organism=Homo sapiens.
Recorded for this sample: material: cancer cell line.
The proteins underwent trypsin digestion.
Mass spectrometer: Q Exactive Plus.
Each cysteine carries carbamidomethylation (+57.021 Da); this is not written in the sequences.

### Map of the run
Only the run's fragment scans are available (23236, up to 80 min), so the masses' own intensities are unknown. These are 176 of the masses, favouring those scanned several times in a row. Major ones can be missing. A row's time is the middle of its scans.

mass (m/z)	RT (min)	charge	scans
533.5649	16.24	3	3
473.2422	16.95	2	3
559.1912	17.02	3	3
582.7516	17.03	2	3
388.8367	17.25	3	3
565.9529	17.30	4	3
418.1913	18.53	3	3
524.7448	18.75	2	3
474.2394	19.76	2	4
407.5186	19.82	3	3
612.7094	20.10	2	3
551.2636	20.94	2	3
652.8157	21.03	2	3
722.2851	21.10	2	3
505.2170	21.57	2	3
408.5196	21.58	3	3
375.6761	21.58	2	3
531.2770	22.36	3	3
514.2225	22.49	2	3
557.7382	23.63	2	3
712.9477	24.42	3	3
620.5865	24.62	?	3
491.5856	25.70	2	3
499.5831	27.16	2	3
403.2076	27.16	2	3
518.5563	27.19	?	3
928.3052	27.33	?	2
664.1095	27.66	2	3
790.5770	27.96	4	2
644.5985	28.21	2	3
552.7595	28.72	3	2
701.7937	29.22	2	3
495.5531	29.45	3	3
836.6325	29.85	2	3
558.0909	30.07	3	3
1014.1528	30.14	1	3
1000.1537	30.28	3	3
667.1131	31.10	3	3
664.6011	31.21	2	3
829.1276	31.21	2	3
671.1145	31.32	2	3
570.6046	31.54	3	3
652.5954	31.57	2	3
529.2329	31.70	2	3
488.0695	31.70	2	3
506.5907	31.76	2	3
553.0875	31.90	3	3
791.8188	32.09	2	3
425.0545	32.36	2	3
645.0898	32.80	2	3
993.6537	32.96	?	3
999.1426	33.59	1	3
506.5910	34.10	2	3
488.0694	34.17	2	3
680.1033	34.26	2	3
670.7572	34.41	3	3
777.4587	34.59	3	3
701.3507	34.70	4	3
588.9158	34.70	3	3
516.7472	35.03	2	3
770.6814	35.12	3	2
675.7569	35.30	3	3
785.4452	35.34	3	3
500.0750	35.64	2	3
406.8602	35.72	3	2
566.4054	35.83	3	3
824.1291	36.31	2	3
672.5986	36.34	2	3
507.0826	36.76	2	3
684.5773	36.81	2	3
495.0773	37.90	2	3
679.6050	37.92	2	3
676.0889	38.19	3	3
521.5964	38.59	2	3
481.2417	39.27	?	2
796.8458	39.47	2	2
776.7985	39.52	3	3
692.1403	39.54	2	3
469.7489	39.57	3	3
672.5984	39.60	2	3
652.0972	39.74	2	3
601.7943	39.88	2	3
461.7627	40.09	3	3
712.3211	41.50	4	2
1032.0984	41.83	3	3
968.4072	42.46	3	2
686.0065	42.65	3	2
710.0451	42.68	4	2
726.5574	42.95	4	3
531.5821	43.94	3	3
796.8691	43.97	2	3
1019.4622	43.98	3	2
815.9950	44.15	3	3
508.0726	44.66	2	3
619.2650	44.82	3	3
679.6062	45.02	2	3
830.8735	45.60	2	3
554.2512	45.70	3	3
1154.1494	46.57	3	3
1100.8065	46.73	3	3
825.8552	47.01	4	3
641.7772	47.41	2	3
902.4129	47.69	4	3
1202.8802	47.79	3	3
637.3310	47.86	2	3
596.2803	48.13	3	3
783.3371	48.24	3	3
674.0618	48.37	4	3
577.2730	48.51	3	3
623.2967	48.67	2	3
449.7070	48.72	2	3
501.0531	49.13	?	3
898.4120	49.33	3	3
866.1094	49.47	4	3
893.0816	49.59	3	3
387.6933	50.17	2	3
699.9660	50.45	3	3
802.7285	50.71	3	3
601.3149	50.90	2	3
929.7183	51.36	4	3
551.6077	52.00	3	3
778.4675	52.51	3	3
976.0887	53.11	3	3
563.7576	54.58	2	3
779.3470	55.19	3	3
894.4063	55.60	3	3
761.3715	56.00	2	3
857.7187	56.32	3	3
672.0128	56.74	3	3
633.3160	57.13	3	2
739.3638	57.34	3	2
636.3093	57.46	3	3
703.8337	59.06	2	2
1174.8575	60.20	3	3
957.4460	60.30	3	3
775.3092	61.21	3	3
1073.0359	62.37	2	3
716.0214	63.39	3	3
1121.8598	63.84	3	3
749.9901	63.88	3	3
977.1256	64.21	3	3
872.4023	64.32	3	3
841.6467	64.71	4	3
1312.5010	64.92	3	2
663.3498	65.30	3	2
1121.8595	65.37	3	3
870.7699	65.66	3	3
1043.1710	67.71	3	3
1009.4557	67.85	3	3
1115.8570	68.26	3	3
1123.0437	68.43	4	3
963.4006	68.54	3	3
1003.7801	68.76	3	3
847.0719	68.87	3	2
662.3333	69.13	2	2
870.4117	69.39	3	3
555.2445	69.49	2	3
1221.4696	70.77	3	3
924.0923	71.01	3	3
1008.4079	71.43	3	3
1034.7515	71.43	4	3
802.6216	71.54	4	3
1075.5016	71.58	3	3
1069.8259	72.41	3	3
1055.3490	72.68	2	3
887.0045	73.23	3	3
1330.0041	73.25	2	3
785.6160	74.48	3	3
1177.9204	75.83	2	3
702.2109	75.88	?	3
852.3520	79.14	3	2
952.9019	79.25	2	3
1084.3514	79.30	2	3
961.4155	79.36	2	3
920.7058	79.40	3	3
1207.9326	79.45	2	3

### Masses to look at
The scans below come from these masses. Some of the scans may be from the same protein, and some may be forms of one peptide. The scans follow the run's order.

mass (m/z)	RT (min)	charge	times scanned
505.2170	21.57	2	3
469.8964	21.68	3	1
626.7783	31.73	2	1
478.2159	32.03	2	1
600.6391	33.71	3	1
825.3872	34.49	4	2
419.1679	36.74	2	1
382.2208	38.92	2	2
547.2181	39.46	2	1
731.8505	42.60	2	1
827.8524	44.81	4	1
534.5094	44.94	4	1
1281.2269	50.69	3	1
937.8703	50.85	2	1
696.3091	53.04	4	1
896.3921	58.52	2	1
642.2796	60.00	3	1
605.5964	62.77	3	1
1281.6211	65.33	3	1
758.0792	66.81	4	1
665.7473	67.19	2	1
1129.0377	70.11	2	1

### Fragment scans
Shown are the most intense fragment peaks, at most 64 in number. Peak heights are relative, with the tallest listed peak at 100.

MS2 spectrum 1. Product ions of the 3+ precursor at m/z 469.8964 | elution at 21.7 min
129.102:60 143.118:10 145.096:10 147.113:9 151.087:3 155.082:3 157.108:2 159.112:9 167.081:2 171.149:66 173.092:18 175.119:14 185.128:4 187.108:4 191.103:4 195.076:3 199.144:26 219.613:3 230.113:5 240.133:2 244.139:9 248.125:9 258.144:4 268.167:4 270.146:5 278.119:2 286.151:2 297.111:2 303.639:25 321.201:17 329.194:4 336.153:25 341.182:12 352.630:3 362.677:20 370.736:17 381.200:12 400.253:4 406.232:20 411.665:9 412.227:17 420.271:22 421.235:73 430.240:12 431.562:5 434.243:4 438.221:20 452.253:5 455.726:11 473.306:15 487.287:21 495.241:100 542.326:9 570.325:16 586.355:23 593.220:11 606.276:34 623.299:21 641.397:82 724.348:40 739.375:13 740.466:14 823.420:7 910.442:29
Peptide call: KTAVSVTQGGHS(+79.97)R
Conf.: 99%
Fragment assignments:
y(1)-H2O 157.108
y(1) 175.119
y(3)-H3PO4++ 191.103
y(4)-H3PO4++ 219.613
int. AVS-H2O 240.133
y(2)-H3PO4 244.139
y(5)-H3PO4++ 248.125
int. AVS 258.144
y(5)++ 297.111
y(6)-NH3++ 352.630
y(7)-H3PO4++ 362.677
y(3)-H3PO4 381.200
b(4) 400.253
y(7)++ 411.665
y(4)-H3PO4 438.221
y(9)-H3PO4++ 455.726
b(5) 487.287
y(5)-H3PO4 495.241
b(6) 586.355
y(5) 593.220
y(6)-H3PO4 623.299
y(7)-H3PO4 724.348
y(8)-H3PO4 823.420
y(9)-H3PO4 910.442

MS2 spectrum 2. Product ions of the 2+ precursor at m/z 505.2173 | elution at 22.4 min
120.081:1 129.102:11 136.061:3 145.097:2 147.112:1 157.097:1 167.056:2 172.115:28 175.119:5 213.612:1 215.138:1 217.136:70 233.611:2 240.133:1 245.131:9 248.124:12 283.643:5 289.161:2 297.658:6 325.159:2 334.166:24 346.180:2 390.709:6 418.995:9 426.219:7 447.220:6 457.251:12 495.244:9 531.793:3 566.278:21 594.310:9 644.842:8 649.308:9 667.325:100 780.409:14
Peptide call: MITAS(+79.97)HNR
Conf.: 99%
Fragment assignments:
y(1) 175.119
int. IT 215.138
a(2) 217.136
b(2) 245.131
y(4)-H3PO4++ 248.124
y(5)-H3PO4++ 283.643
y(2) 289.161
y(6)-H3PO4++ 334.166
b(3) 346.180
y(7)-H3PO4++ 390.709
y(3) 426.219
y(4)-H3PO4 495.244
y(5)-H3PO4 566.278
y(6)-H3PO4 667.325
y(7)-H3PO4 780.409

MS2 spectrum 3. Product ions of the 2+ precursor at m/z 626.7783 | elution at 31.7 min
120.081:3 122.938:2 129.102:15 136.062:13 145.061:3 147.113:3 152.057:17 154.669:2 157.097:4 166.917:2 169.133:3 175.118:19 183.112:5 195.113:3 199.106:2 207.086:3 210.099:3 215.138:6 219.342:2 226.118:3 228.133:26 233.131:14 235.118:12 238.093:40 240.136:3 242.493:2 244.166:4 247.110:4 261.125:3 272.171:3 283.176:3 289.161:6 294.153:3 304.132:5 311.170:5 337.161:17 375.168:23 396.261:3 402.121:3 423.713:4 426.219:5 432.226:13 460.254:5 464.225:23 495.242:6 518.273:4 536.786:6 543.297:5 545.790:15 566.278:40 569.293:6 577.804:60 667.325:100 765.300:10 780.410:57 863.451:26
Relative to scan 2, this peptide measures about 243.12 Da heavier. The peaks in common include scan 2's y(1), y(2) and y(3).
Peptide call: AGVM(+15.99)ITAS(+79.97)HNR
Conf.: 99%
Fragment assignments:
int. GV-CO 129.102
int. GV 157.097
y(1) 175.118
int. IT 215.138
b(3) 228.133
int. M(+15.99)I-CO 233.131
int. VM(+15.99) 247.110
int. M(+15.99)I 261.125
y(2) 289.161
int. GVM(+15.99) 304.132
b(4)-CH4SO 311.170
b(4) 375.168
y(3) 426.219
y(8)-H3PO4++ 464.225
y(4)-H3PO4 495.242
y(5)-H3PO4 566.278
y(6)-H3PO4 667.325
y(6) 765.300
y(7)-H3PO4 780.410

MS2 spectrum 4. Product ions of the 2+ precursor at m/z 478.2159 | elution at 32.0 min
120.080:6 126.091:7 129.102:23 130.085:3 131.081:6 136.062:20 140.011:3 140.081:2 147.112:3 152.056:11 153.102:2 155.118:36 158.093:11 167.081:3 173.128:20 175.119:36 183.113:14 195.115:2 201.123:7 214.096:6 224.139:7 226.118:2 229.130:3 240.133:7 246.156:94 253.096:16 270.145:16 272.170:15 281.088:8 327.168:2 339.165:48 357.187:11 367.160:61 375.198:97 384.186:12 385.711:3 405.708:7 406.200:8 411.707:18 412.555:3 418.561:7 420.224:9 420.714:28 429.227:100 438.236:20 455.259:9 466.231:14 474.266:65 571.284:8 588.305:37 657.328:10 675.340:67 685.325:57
Peptide call: S(+79.97)LSNVEAR
Conf.: 99%
Fragment assignments:
a(1) 140.011
y(1)-NH3 158.093
int. LS-CO 173.128
y(1) 175.119
b(2)-H3PO4 183.113
int. LS 201.123
y(2)-NH3 229.130
y(2) 246.156
a(2) 253.096
b(3)-H3PO4 270.145
b(2) 281.088
y(3)-H2O 357.187
y(3) 375.198
b(4)-H3PO4 384.186
y(7)-H2O++ 385.711
prec-H3PO4++ 429.227
y(4) 474.266
y(5)-NH3 571.284
y(5) 588.305
y(6)-H2O 657.328
y(6) 675.340

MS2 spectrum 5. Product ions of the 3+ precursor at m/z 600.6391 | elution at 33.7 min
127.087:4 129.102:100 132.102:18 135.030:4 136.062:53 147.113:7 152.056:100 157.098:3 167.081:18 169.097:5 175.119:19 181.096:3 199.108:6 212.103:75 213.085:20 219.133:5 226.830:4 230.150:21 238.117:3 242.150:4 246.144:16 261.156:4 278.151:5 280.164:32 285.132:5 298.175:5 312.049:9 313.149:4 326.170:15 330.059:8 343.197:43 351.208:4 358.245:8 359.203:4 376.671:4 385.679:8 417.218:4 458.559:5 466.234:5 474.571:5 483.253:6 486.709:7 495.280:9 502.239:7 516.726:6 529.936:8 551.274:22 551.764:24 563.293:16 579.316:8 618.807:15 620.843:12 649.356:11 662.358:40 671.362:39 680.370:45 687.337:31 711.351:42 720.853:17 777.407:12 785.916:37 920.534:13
Peptide call: KTKPPRPDS(+79.97)PATTPNI
Conf.: 98%
Fragment assignments:
y(1) 132.102
b(2) 230.150
y(2) 246.144
int. TPN 313.149
y(3)-NH3 326.170
y(3) 343.197
b(3) 358.245
b(9)-H3PO4++ 495.280
int. PPRPD 563.293
b(13)-H3PO4++ 680.370
b(13)-NH3++ 720.853
b(15)-H3PO4++ 785.916
b(8) 920.534

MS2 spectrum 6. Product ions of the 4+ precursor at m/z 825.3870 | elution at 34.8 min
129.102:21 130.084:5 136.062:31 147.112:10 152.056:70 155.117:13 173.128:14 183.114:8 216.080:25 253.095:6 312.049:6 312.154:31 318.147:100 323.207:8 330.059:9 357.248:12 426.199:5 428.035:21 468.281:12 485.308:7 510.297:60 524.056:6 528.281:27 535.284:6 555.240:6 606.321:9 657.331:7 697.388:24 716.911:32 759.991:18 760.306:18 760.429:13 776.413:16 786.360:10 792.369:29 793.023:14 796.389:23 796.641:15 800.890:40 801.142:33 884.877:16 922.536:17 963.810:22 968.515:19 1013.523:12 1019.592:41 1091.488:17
Peptide call: S(+79.97)LENETLNKEEDCHSPTSKPPKPDQPLK
Conf.: 85%
Fragment assignments:
y(1)-H2O 129.102
y(1)-NH3 130.084
y(1) 147.112
b(2)-H3PO4 183.114
a(2) 253.095
b(3)-H3PO4 312.154
int. KPP 323.207
y(3) 357.248
b(4)-H3PO4 426.199
y(4)-NH3 468.281
y(4) 485.308
y(9)++ 510.297
int. PPKPD 535.284
b(9)++ 555.240
y(16)+++ 606.321
y(6) 697.388
y(13)++ 716.911
y(14)++ 760.429
prec-H3PO4++++ 800.890
prec-H3PO4++++ M+1 801.142
b(15)-H3PO4++ 884.877
y(8) 922.536
y(25)+++ 963.810
y(9) 1019.592
b(9)-H2O 1091.488

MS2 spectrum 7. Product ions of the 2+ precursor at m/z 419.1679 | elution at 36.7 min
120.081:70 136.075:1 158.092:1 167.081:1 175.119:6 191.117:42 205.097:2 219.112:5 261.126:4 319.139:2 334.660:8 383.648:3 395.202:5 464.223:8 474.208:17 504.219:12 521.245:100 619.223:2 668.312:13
Peptide call: AFGS(+79.97)GYR
Conf.: 99%
Fragment assignments:
imm(F) 120.081
imm(Y) 136.075
y(1)-NH3 158.092
y(1) 175.119
a(2) 191.117
int. FG 205.097
b(2) 219.112
y(5)-H3PO4++ 261.126
y(6)-H3PO4++ 334.660
y(6)++ 383.648
y(3) 395.202
y(4)-H3PO4 464.223
y(5)-H3PO4 521.245
y(5) 619.223
y(6)-H3PO4 668.312

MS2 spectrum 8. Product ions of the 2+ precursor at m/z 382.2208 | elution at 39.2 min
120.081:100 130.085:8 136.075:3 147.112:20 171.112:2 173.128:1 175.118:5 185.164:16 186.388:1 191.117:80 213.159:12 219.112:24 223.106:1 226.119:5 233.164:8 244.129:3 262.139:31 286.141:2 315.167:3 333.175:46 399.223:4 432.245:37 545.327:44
Peptide call: AFLVADK
Conf.: 99%
Fragment assignments:
imm(F) 120.081
y(1)-NH3 130.085
y(1) 147.112
int. VA 171.112
int. LV-CO 185.164
a(2) 191.117
int. LV 213.159
b(2) 219.112
y(2)-H2O 244.129
y(2) 262.139
int. VAD 286.141
y(3)-H2O 315.167
y(3) 333.175
int. LVAD 399.223
y(4) 432.245
y(5) 545.327

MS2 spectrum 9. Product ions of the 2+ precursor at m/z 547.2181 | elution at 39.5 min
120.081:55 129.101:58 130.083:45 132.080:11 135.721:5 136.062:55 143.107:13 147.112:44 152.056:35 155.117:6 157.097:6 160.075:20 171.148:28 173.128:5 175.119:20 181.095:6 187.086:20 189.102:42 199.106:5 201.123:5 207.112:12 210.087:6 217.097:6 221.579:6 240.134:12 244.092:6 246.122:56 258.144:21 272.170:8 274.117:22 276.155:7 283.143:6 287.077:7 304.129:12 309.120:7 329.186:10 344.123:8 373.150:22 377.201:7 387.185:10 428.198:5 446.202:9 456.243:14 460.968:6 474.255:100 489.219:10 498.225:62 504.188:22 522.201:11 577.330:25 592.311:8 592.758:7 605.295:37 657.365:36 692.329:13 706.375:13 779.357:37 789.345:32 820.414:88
Peptide call: S(+79.97)FSSMPTEK
Conf.: 99%
Fragment assignments:
imm(F) 120.081
y(1)-H2O 129.101
y(1) 147.112
b(2)-H3PO4 217.097
y(2)-H2O 258.144
y(2) 276.155
a(2) 287.077
b(3)-H3PO4 304.129
y(3) 377.201
y(4)-H2O 456.243
y(4) 474.255
prec-H3PO4++ 498.225
b(5)-H3PO4 522.201
y(5) 605.295
y(6) 692.329
y(7) 779.357

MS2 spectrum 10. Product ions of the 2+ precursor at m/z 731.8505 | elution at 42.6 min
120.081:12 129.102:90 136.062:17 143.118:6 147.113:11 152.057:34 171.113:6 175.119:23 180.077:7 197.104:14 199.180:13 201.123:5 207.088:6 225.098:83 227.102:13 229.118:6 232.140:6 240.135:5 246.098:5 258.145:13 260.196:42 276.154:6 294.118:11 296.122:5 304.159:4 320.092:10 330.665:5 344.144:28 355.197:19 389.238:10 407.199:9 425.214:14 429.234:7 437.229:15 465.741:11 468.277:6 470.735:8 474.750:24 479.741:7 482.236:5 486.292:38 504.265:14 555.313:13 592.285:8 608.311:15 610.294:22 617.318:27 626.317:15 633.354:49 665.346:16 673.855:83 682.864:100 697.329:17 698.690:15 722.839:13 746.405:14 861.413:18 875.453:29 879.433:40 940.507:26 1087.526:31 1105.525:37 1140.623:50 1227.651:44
Peptide call: HSSLGQSLS(+79.97)PEKI
Conf.: 98%
Fragment assignments:
int. LG-CO 143.118
int. LG 171.113
a(2) 197.104
int. SL 201.123
b(2)-H2O 207.088
b(2) 225.098
int. PE 227.102
int. EK-H2O 240.135
int. EK 258.145
y(2) 260.196
b(3)-H2O 294.118
int. PEK 355.197
y(3) 389.238
b(4)-H2O 407.199
b(4) 425.214
y(4)-H2O 468.277
b(5) 482.236
y(4) 486.292
y(5)-H3PO4 555.313
b(6)-H2O 592.285
b(6) 610.294
b(12)-H3PO4++ 617.318
prec-H3PO4++ 682.864
b(7) 697.329
prec-H2O++ 722.839
b(9)-H3PO4 879.433
y(9)-H3PO4 940.507
b(11)-H3PO4 1105.525
y(11)-H3PO4 1140.623
y(12)-H3PO4 1227.651

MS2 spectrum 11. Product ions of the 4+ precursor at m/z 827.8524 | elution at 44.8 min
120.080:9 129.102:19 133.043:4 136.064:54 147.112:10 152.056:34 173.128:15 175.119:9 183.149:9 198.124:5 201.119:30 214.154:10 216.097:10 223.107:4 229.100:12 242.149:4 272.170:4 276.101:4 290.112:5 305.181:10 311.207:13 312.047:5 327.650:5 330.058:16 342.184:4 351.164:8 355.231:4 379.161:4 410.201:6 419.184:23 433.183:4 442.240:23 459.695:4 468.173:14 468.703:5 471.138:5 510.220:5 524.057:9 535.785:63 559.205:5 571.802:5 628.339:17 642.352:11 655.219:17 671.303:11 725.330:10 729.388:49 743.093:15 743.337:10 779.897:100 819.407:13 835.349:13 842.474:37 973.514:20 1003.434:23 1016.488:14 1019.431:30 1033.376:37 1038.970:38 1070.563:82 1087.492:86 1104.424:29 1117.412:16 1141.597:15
Peptide call: S(+79.97)PHS(+79.97)PSPIATPPSQSSSCSDAPMLSTVHSAK
Conf.: 70%
Runners-up: SPHS(+79.97)PS(+79.97)PIATPPSQSSSCSDAPMLSTVHSAK (15%); S(+79.97)PHSPS(+79.97)PIATPPSQSSSCSDAPMLSTVHSAK (15%)
The doubt is over which residue is modified.
Fragment assignments, assuming the first:
y(1)-H2O 129.102
imm(C(cam)) 133.043
y(1) 147.112
int. SQ 216.097
int. PM 229.100
y(3) 305.181
int. PML 342.184
int. PPSQ 410.201
b(8)-H3PO4++ 433.183
y(4) 442.240
b(9)-H3PO4++ 468.703
b(4)-H3PO4 471.138
y(10)++ 535.785
b(10)-H2O++ 559.205
y(6) 642.352
b(6)-H3PO4 655.219
y(21)+++ 725.330
y(7) 729.388
y(14)-H2O++ 743.337
y(8) 842.474
y(9) 973.514
y(20)++ 1038.970
y(10) 1070.563
y(21)++ 1087.492
b(10)-H2O 1117.412
y(11) 1141.597

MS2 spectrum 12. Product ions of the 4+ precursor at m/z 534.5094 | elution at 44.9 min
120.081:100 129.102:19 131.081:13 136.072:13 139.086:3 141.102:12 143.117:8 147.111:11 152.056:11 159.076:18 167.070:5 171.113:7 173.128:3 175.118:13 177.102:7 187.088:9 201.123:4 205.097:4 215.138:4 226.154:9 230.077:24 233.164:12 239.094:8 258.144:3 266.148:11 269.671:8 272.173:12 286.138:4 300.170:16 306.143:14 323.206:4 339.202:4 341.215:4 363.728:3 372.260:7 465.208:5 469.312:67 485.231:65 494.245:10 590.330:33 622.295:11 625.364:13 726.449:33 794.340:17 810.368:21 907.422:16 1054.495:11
Peptide call: TGFLGEHGQLDGLSSS(+79.97)PPKK
Conf.: 85%
Fragment assignments:
imm(F) 120.081
y(1)-H2O 129.102
a(2) 131.081
y(1) 147.111
b(2) 159.076
int. GLS 258.144
y(5)-H3PO4++ 269.671
int. LDG 286.138
b(3) 306.143
int. PPK 323.206
y(3) 372.260
y(4) 469.312
y(6)-H3PO4 625.364
y(7) 810.368

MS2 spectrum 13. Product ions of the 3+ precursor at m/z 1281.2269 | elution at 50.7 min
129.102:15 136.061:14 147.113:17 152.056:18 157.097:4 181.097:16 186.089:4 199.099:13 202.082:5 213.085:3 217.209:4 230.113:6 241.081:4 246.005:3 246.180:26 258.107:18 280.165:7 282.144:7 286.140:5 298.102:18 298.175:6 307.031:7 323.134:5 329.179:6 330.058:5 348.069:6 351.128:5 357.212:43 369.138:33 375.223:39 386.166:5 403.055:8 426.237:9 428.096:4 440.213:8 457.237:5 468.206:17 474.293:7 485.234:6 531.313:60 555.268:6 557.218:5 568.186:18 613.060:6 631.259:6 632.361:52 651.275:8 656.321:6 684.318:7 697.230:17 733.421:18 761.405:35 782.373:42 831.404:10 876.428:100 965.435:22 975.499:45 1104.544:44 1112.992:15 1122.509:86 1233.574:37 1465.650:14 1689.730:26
Peptide call: QGEAVSNIQENTQTPTVQEES(+79.97)EEEEVDETGVEVK
Conf.: 80%
Runners-up: QGEAVSNIQENTQTPT(+79.97)VQEESEEEEVDETGVEVK (5%)
The doubt is over which residue is modified.
Fragment assignments, assuming the first:
y(1)-H2O 129.102
y(1) 147.113
int. GV 157.097
b(2) 186.089
int. SN 202.082
int. TQ 230.113
y(2) 246.180
int. QE 258.107
int. PTV-H2O 280.165
int. GVE 286.140
b(3)-NH3 298.102
int. PTV 298.175
int. TVQ 329.179
y(3)-H2O 357.212
b(4)-NH3 369.138
y(3) 375.223
b(4) 386.166
int. PTVQ 426.237
a(5) 457.237
b(5)-NH3 468.206
y(4) 474.293
b(5) 485.234
y(5) 531.313
y(6) 632.361
int. PTVQEE 684.318
y(7) 761.405
b(8)-NH3 782.373
y(8) 876.428
y(9) 975.499
y(10) 1104.544
y(20)-H3PO4++ 1122.509
y(11) 1233.574
y(15)-H3PO4 1689.730

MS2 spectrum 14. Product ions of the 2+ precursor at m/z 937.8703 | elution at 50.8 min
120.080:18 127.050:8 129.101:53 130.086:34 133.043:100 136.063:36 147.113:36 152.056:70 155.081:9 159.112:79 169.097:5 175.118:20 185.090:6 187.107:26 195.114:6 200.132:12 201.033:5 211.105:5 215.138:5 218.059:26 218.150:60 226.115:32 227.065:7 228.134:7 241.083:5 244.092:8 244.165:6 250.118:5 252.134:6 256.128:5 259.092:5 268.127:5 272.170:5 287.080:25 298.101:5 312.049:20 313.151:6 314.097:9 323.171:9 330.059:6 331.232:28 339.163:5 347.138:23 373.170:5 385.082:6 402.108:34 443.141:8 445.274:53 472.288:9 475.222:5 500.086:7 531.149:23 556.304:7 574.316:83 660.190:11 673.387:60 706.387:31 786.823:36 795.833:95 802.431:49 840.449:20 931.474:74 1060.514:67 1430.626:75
Peptide call: SVCGS(+79.97)DEEEEVENLAK
Conf.: 99%
Fragment assignments:
y(1)-H2O 129.101
y(1)-NH3 130.086
imm(C(cam)) 133.043
y(1) 147.113
a(2) 159.112
b(2)-H2O 169.097
b(2) 187.107
int. CG 218.059
y(2) 218.150
int. NL 228.134
int. EE-H2O 241.083
int. EN 244.092
int. EE 259.092
y(3) 331.232
b(3) 347.138
y(4) 445.274
int. CGS(+79.97)D 500.086
y(5)-H2O 556.304
y(5) 574.316
y(6) 673.387
y(14)-H3PO4++ 795.833
y(7) 802.431
y(8) 931.474
y(9) 1060.514
y(13)-H3PO4 1430.626

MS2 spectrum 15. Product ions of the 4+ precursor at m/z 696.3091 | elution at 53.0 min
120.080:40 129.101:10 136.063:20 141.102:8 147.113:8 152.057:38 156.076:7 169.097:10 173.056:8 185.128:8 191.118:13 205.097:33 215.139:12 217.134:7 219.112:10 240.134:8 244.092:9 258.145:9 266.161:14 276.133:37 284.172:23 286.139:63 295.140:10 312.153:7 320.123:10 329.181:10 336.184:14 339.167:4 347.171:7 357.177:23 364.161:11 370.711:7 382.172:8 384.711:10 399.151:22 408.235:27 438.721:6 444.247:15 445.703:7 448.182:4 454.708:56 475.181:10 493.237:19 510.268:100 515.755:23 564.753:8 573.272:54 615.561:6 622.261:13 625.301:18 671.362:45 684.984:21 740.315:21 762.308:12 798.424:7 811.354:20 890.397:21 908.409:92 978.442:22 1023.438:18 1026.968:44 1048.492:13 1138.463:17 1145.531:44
Peptide call: GDLAFGAPGPRPPS(+79.97)PFDDPADDPEHK
Conf.: 99%
Fragment assignments:
imm(F) 120.080
y(1)-H2O 129.101
int. AP-CO 141.102
y(1) 147.113
int. AP 169.097
b(2) 173.056
int. LA 185.128
int. AF-CO 191.118
int. FG 205.097
int. AF 219.112
a(3) 258.145
y(2)-H2O 266.161
int. AFG 276.133
y(2) 284.172
b(3) 286.139
a(4) 329.181
b(4)-H2O 339.167
int. AFGA 347.171
b(4) 357.177
int. PEH 364.161
int. DDPA 399.151
int. PGPR 408.235
y(8)-H2O++ 445.703
y(8)++ 454.708
int. PFDD 475.181
y(4)-NH3 493.237
y(4) 510.268
y(6) 740.315
y(7) 811.354
y(8)-H2O 890.397
y(8) 908.409
y(18)-H3PO4++ 978.442
y(9) 1023.438
y(19)-H3PO4++ 1026.968
y(10) 1138.463

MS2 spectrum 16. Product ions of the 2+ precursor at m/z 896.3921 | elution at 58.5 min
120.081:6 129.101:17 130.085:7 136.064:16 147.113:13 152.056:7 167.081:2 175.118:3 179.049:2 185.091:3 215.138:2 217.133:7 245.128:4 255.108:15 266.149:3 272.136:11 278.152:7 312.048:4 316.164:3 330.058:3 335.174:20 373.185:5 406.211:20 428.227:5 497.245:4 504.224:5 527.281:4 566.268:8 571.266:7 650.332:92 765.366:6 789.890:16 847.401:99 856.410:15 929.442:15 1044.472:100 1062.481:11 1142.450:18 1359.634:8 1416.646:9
Peptide call: DRPQS(+79.97)SIYDPFAGMK
Conf.: 55%
Runners-up: DRPQSS(+79.97)IYDPFAGMK (40%)
The doubt is over which residue is modified.
Fragment assignments, assuming the first:
imm(F) 120.081
y(1)-H2O 129.101
y(1)-NH3 130.085
y(1) 147.113
int. PF-CO 217.133
int. PF 245.128
b(2)-NH3 255.108
b(2) 272.136
y(2) 278.152
int. PFA 316.164
y(3) 335.174
int. PFAG 373.185
y(4) 406.211
b(4) 497.245
int. PFAGM 504.224
b(5)-H3PO4 566.268
b(10)-H3PO4++ 571.266
y(6) 650.332
y(7) 765.366
y(14)-H3PO4++ 789.890
prec-H3PO4++ 847.401
b(8)-H3PO4 929.442
b(9)-H3PO4 1044.472
b(9) 1142.450
b(12)-H3PO4 1359.634
b(13)-H3PO4 1416.646

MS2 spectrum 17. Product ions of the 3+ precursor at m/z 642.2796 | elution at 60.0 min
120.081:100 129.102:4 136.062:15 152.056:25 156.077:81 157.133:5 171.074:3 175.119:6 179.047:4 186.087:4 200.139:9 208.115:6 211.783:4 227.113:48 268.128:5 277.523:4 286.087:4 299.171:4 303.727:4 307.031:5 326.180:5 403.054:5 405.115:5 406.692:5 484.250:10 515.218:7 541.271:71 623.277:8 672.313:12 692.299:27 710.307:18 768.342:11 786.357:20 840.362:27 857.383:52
Peptide call: S(+79.97)PTGPSNSFLANMGGTVAH
Conf.: 85%
Runners-up: SPTGPS(+79.97)NSFLANMGGTVAH (5%)
The doubt is over which residue is modified.
Fragment assignments, assuming the first:
imm(F) 120.081
y(1) 156.077
int. AN 186.087
y(2) 227.113
b(3)-H3PO4 268.128
int. LAN 299.171
y(3) 326.180
b(4)-H2O 405.115
y(5) 484.250
y(6) 541.271
b(7)-H3PO4 623.277
y(7) 672.313
b(8)-H3PO4 710.307
y(8)-H2O 768.342
y(8) 786.357
y(9)-NH3 840.362
y(9) 857.383

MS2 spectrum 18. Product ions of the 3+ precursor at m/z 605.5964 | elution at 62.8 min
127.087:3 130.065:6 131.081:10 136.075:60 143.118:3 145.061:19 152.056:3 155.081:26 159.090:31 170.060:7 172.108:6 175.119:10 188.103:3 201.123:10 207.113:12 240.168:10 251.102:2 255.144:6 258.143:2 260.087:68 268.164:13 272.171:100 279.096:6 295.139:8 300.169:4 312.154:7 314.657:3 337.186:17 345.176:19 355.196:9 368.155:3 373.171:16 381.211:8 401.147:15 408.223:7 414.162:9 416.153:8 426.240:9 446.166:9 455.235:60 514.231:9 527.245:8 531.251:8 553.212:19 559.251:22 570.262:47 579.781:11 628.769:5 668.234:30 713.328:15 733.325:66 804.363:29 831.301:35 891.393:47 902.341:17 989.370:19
Peptide call: SGDIWPGLSAYDNS(+79.97)PR
Conf.: 99%
Fragment assignments:
int. PG-CO 127.087
imm(Y) 136.075
b(2) 145.061
int. PG 155.081
imm(W) 159.090
y(1) 175.119
int. LS 201.123
int. YD-CO 251.102
y(2)-NH3 255.144
int. GLS 258.143
b(3) 260.087
int. PGL 268.164
y(2) 272.171
int. YD 279.096
int. IW 300.169
a(4) 345.176
int. PGLS 355.196
b(4) 373.171
y(6)++ 416.153
y(4)-H3PO4 455.235
y(10)-H3PO4++ 531.251
y(4) 553.212
b(5) 559.251
y(5)-H3PO4 570.262
y(11)-H3PO4++ 579.781
y(11)++ 628.769
y(5) 668.234
b(7) 713.328
y(6)-H3PO4 733.325
y(7)-H3PO4 804.363
y(6) 831.301
y(8)-H3PO4 891.393
y(7) 902.341
y(8) 989.370

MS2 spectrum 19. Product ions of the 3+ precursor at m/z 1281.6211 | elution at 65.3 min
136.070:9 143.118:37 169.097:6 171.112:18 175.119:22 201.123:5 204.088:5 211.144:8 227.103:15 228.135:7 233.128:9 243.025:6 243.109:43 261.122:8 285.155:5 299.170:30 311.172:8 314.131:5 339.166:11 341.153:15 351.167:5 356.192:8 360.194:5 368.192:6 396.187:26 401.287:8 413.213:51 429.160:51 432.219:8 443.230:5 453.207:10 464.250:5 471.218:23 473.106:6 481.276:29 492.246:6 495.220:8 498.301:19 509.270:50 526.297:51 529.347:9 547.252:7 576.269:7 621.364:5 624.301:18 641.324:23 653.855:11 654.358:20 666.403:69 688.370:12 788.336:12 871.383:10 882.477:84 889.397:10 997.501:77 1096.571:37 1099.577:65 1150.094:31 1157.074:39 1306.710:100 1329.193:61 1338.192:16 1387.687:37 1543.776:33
Peptide call: GIQNIDPESDPYVTPGSVLGGTATS(+79.97)PIVDTDHQLLR
Conf.: 75%
Fragment assignments:
a(2) 143.118
b(2) 171.112
y(1) 175.119
int. VT 201.123
int. PI 211.144
int. PE 227.103
int. NI 228.135
int. PY-CO 233.128
int. QN 243.109
int. PY 261.122
b(3) 299.170
int. PES 314.131
int. IQN 356.192
int. PYV 360.194
b(4)-NH3 396.187
y(3) 401.287
b(4) 413.213
int. DPES 429.160
int. QNID 471.218
a(5) 498.301
b(5)-NH3 509.270
b(5) 526.297
y(4) 529.347
b(6)-NH3 624.301
b(6) 641.324
y(11)++ 653.855
y(5) 666.403
y(12)-H3PO4++ 688.370
y(7) 882.477
y(8) 997.501
y(9) 1096.571
y(11) 1306.710
y(26)++ 1387.687

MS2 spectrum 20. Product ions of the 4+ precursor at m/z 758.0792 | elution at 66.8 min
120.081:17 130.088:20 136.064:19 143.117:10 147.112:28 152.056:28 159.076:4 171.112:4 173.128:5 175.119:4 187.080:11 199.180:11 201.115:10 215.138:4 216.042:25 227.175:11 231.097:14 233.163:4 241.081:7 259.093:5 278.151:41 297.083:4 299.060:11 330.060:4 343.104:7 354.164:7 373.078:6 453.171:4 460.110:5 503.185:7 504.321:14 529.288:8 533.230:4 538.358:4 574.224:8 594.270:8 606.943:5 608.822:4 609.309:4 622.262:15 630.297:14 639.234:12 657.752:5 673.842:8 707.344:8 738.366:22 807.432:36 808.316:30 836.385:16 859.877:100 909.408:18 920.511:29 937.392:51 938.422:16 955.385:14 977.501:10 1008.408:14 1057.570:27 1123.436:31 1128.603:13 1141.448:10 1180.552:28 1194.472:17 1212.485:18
Peptide call: EELMHGEEADAVY(+79.97)ESMAHLSTDLLMK
Conf.: 99%
Fragment assignments:
y(1)-NH3 130.088
int. AV-CO 143.117
y(1) 147.112
int. AV 171.112
int. LL-CO 199.180
imm(Y(ph)) 216.042
int. LL 227.175
a(2) 231.097
b(2)-H2O 241.081
b(2) 259.093
y(2) 278.151
int. VY(+79.97) 343.104
b(3)-H2O 354.164
int. Y(+79.97)E 373.078
int. HGEE 453.171
int. Y(+79.97)ES 460.110
y(4) 504.321
y(9)++ 529.288
b(5)-H2O 622.262
y(16)+++ 630.297
y(12)++ 673.842
y(13)++ 738.366
y(7) 807.432
b(7)-H2O 808.316
y(14)++ 859.877
y(15)++ 909.408
y(8) 920.511
b(8) 955.385
b(9)-H2O 1008.408
y(9) 1057.570
b(10)-H2O 1123.436
y(10) 1128.603
b(10) 1141.448
b(11)-H2O 1194.472
b(11) 1212.485

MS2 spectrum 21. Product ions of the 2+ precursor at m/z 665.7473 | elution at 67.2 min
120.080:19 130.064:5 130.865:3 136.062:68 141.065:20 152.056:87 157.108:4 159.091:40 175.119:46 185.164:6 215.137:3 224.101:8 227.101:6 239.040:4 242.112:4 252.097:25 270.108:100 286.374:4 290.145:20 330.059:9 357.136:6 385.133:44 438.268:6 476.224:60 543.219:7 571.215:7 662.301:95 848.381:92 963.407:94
Peptide call: S(+79.97)AEDWWWDR
Conf.: 99%
Fragment assignments:
b(2)-H3PO4 141.065
y(1)-H2O 157.108
imm(W) 159.091
y(1) 175.119
b(2) 239.040
b(3)-H3PO4 270.108
y(2) 290.145
b(4)-H3PO4 385.133
y(3) 476.224
b(5)-H3PO4 571.215
y(4) 662.301
y(5) 848.381
y(6) 963.407

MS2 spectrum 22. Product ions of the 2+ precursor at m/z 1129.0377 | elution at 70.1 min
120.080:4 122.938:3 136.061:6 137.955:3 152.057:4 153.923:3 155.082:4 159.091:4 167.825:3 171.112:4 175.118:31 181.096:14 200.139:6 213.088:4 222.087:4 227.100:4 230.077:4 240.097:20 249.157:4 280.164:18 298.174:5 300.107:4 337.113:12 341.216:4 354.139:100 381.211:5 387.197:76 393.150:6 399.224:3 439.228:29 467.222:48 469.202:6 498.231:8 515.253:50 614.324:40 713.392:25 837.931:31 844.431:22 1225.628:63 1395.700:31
Peptide call: (-17.03)-QQNLPTVTS(+79.97)PGNLMVVQPDR
Conf.: 90%
Runners-up: (-17.03)-QQNLPTVT(+79.97)SPGNLMVVQPDR (10%)
The doubt is over which residue is modified.
Fragment assignments, assuming the first:
int. PG 155.082
y(1) 175.118
int. PD 213.088
b(2)-H2O 222.087
b(2) 240.097
int. PTV-H2O 280.164
int. PTV 298.174
b(3)-NH3 337.113
b(3) 354.139
y(3) 387.197
int. PTVT 399.224
a(4) 439.228
b(4) 467.222
y(4)-NH3 498.231
y(4) 515.253
y(5) 614.324
y(6) 713.392
y(7) 844.431
y(11) 1225.628
y(13)-H3PO4 1395.700

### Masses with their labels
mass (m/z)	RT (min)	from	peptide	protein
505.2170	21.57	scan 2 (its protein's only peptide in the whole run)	MITAS(+79.97)HNR	PGM2L1 (rests on one peptide)
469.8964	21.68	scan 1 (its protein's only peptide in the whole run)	KTAVSVTQGGHS(+79.97)R	PBX2 (rests on one peptide)
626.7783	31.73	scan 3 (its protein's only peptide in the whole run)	AGVM(+15.99)ITAS(+79.97)HNR	PGM2L1 (rests on one peptide)
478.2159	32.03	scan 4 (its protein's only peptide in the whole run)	S(+79.97)LSNVEAR	PLA2G4A (rests on one peptide)
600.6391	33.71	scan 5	KTKPPRPDS(+79.97)PATTPNI	ELF1
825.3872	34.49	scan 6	S(+79.97)LENETLNKEEDCHSPTSKPPKPDQPLK	EIF4B
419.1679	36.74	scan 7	AFGS(+79.97)GYR	EIF4B
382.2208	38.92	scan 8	AFLVADK	HSP90B1
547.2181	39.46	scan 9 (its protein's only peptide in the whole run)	S(+79.97)FSSMPTEK	PLCL2 (rests on one peptide)
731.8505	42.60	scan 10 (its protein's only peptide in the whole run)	HSSLGQSLS(+79.97)PEKI	RESF1 (rests on one peptide)
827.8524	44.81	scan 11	S(+79.97)PHS(+79.97)PSPIATPPSQSSSCSDAPMLSTVHSAK (site uncertain)	BCLAF1
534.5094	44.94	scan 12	TGFLGEHGQLDGLSSS(+79.97)PPKK	UBXN7
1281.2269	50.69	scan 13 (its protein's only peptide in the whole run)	QGEAVSNIQENTQTPTVQEES(+79.97)EEEEVDETGVEVK (site uncertain)	NACA (rests on one peptide)
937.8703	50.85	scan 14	SVCGS(+79.97)DEEEEVENLAK	UBXN7
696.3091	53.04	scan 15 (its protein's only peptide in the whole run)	GDLAFGAPGPRPPS(+79.97)PFDDPADDPEHK	MED12 (rests on one peptide)
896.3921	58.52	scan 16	DRPQS(+79.97)SIYDPFAGMK (site uncertain)	PIK3AP1
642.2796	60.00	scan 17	S(+79.97)PTGPSNSFLANMGGTVAH (site uncertain)	RBM17
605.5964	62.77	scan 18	SGDIWPGLSAYDNS(+79.97)PR	BCLAF1
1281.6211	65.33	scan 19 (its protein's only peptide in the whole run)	GIQNIDPESDPYVTPGSVLGGTATS(+79.97)PIVDTDHQLLR (uncertain)	TNRC6B, if the peptide is right (rests on one peptide)
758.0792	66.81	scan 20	EELMHGEEADAVY(+79.97)ESMAHLSTDLLMK	PIK3AP1
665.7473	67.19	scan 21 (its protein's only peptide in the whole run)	S(+79.97)AEDWWWDR	FBXL6 (rests on one peptide)
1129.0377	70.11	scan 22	(-17.03)-QQNLPTVTS(+79.97)PGNLMVVQPDR (site uncertain)	PIK3AP1

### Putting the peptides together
- Scans 2 and 3: 2 peptides of Glucose 1,6-bisphosphate synthase (PGM2L1, Q6PCE3). These scans cover residues 168-178 of its 622 residues.
- Scans 6 and 7: 2 peptides of Eukaryotic translation initiation factor 4B (EIF4B, P23588). These scans cover residues 280-286 and 445-472 of its 611 residues.
- Scans 11 and 18: 2 peptides of Bcl-2-associated transcription factor 1 (BCLAF1, Q9NYF8). These scans cover residues 209-255 of its 920 residues.
- Scans 12 and 14: 2 peptides of UBX domain-containing protein 7 (UBXN7, O94888). These scans cover residues 255-274 and 331-346 of its 489 residues.
- Scans 16, 20 and 22: 3 peptides of Phosphoinositide 3-kinase adapter protein 1 (PIK3AP1, Q6ZUJ8). These scans cover residues 166-185, 407-432 and 587-601 of its 805 residues.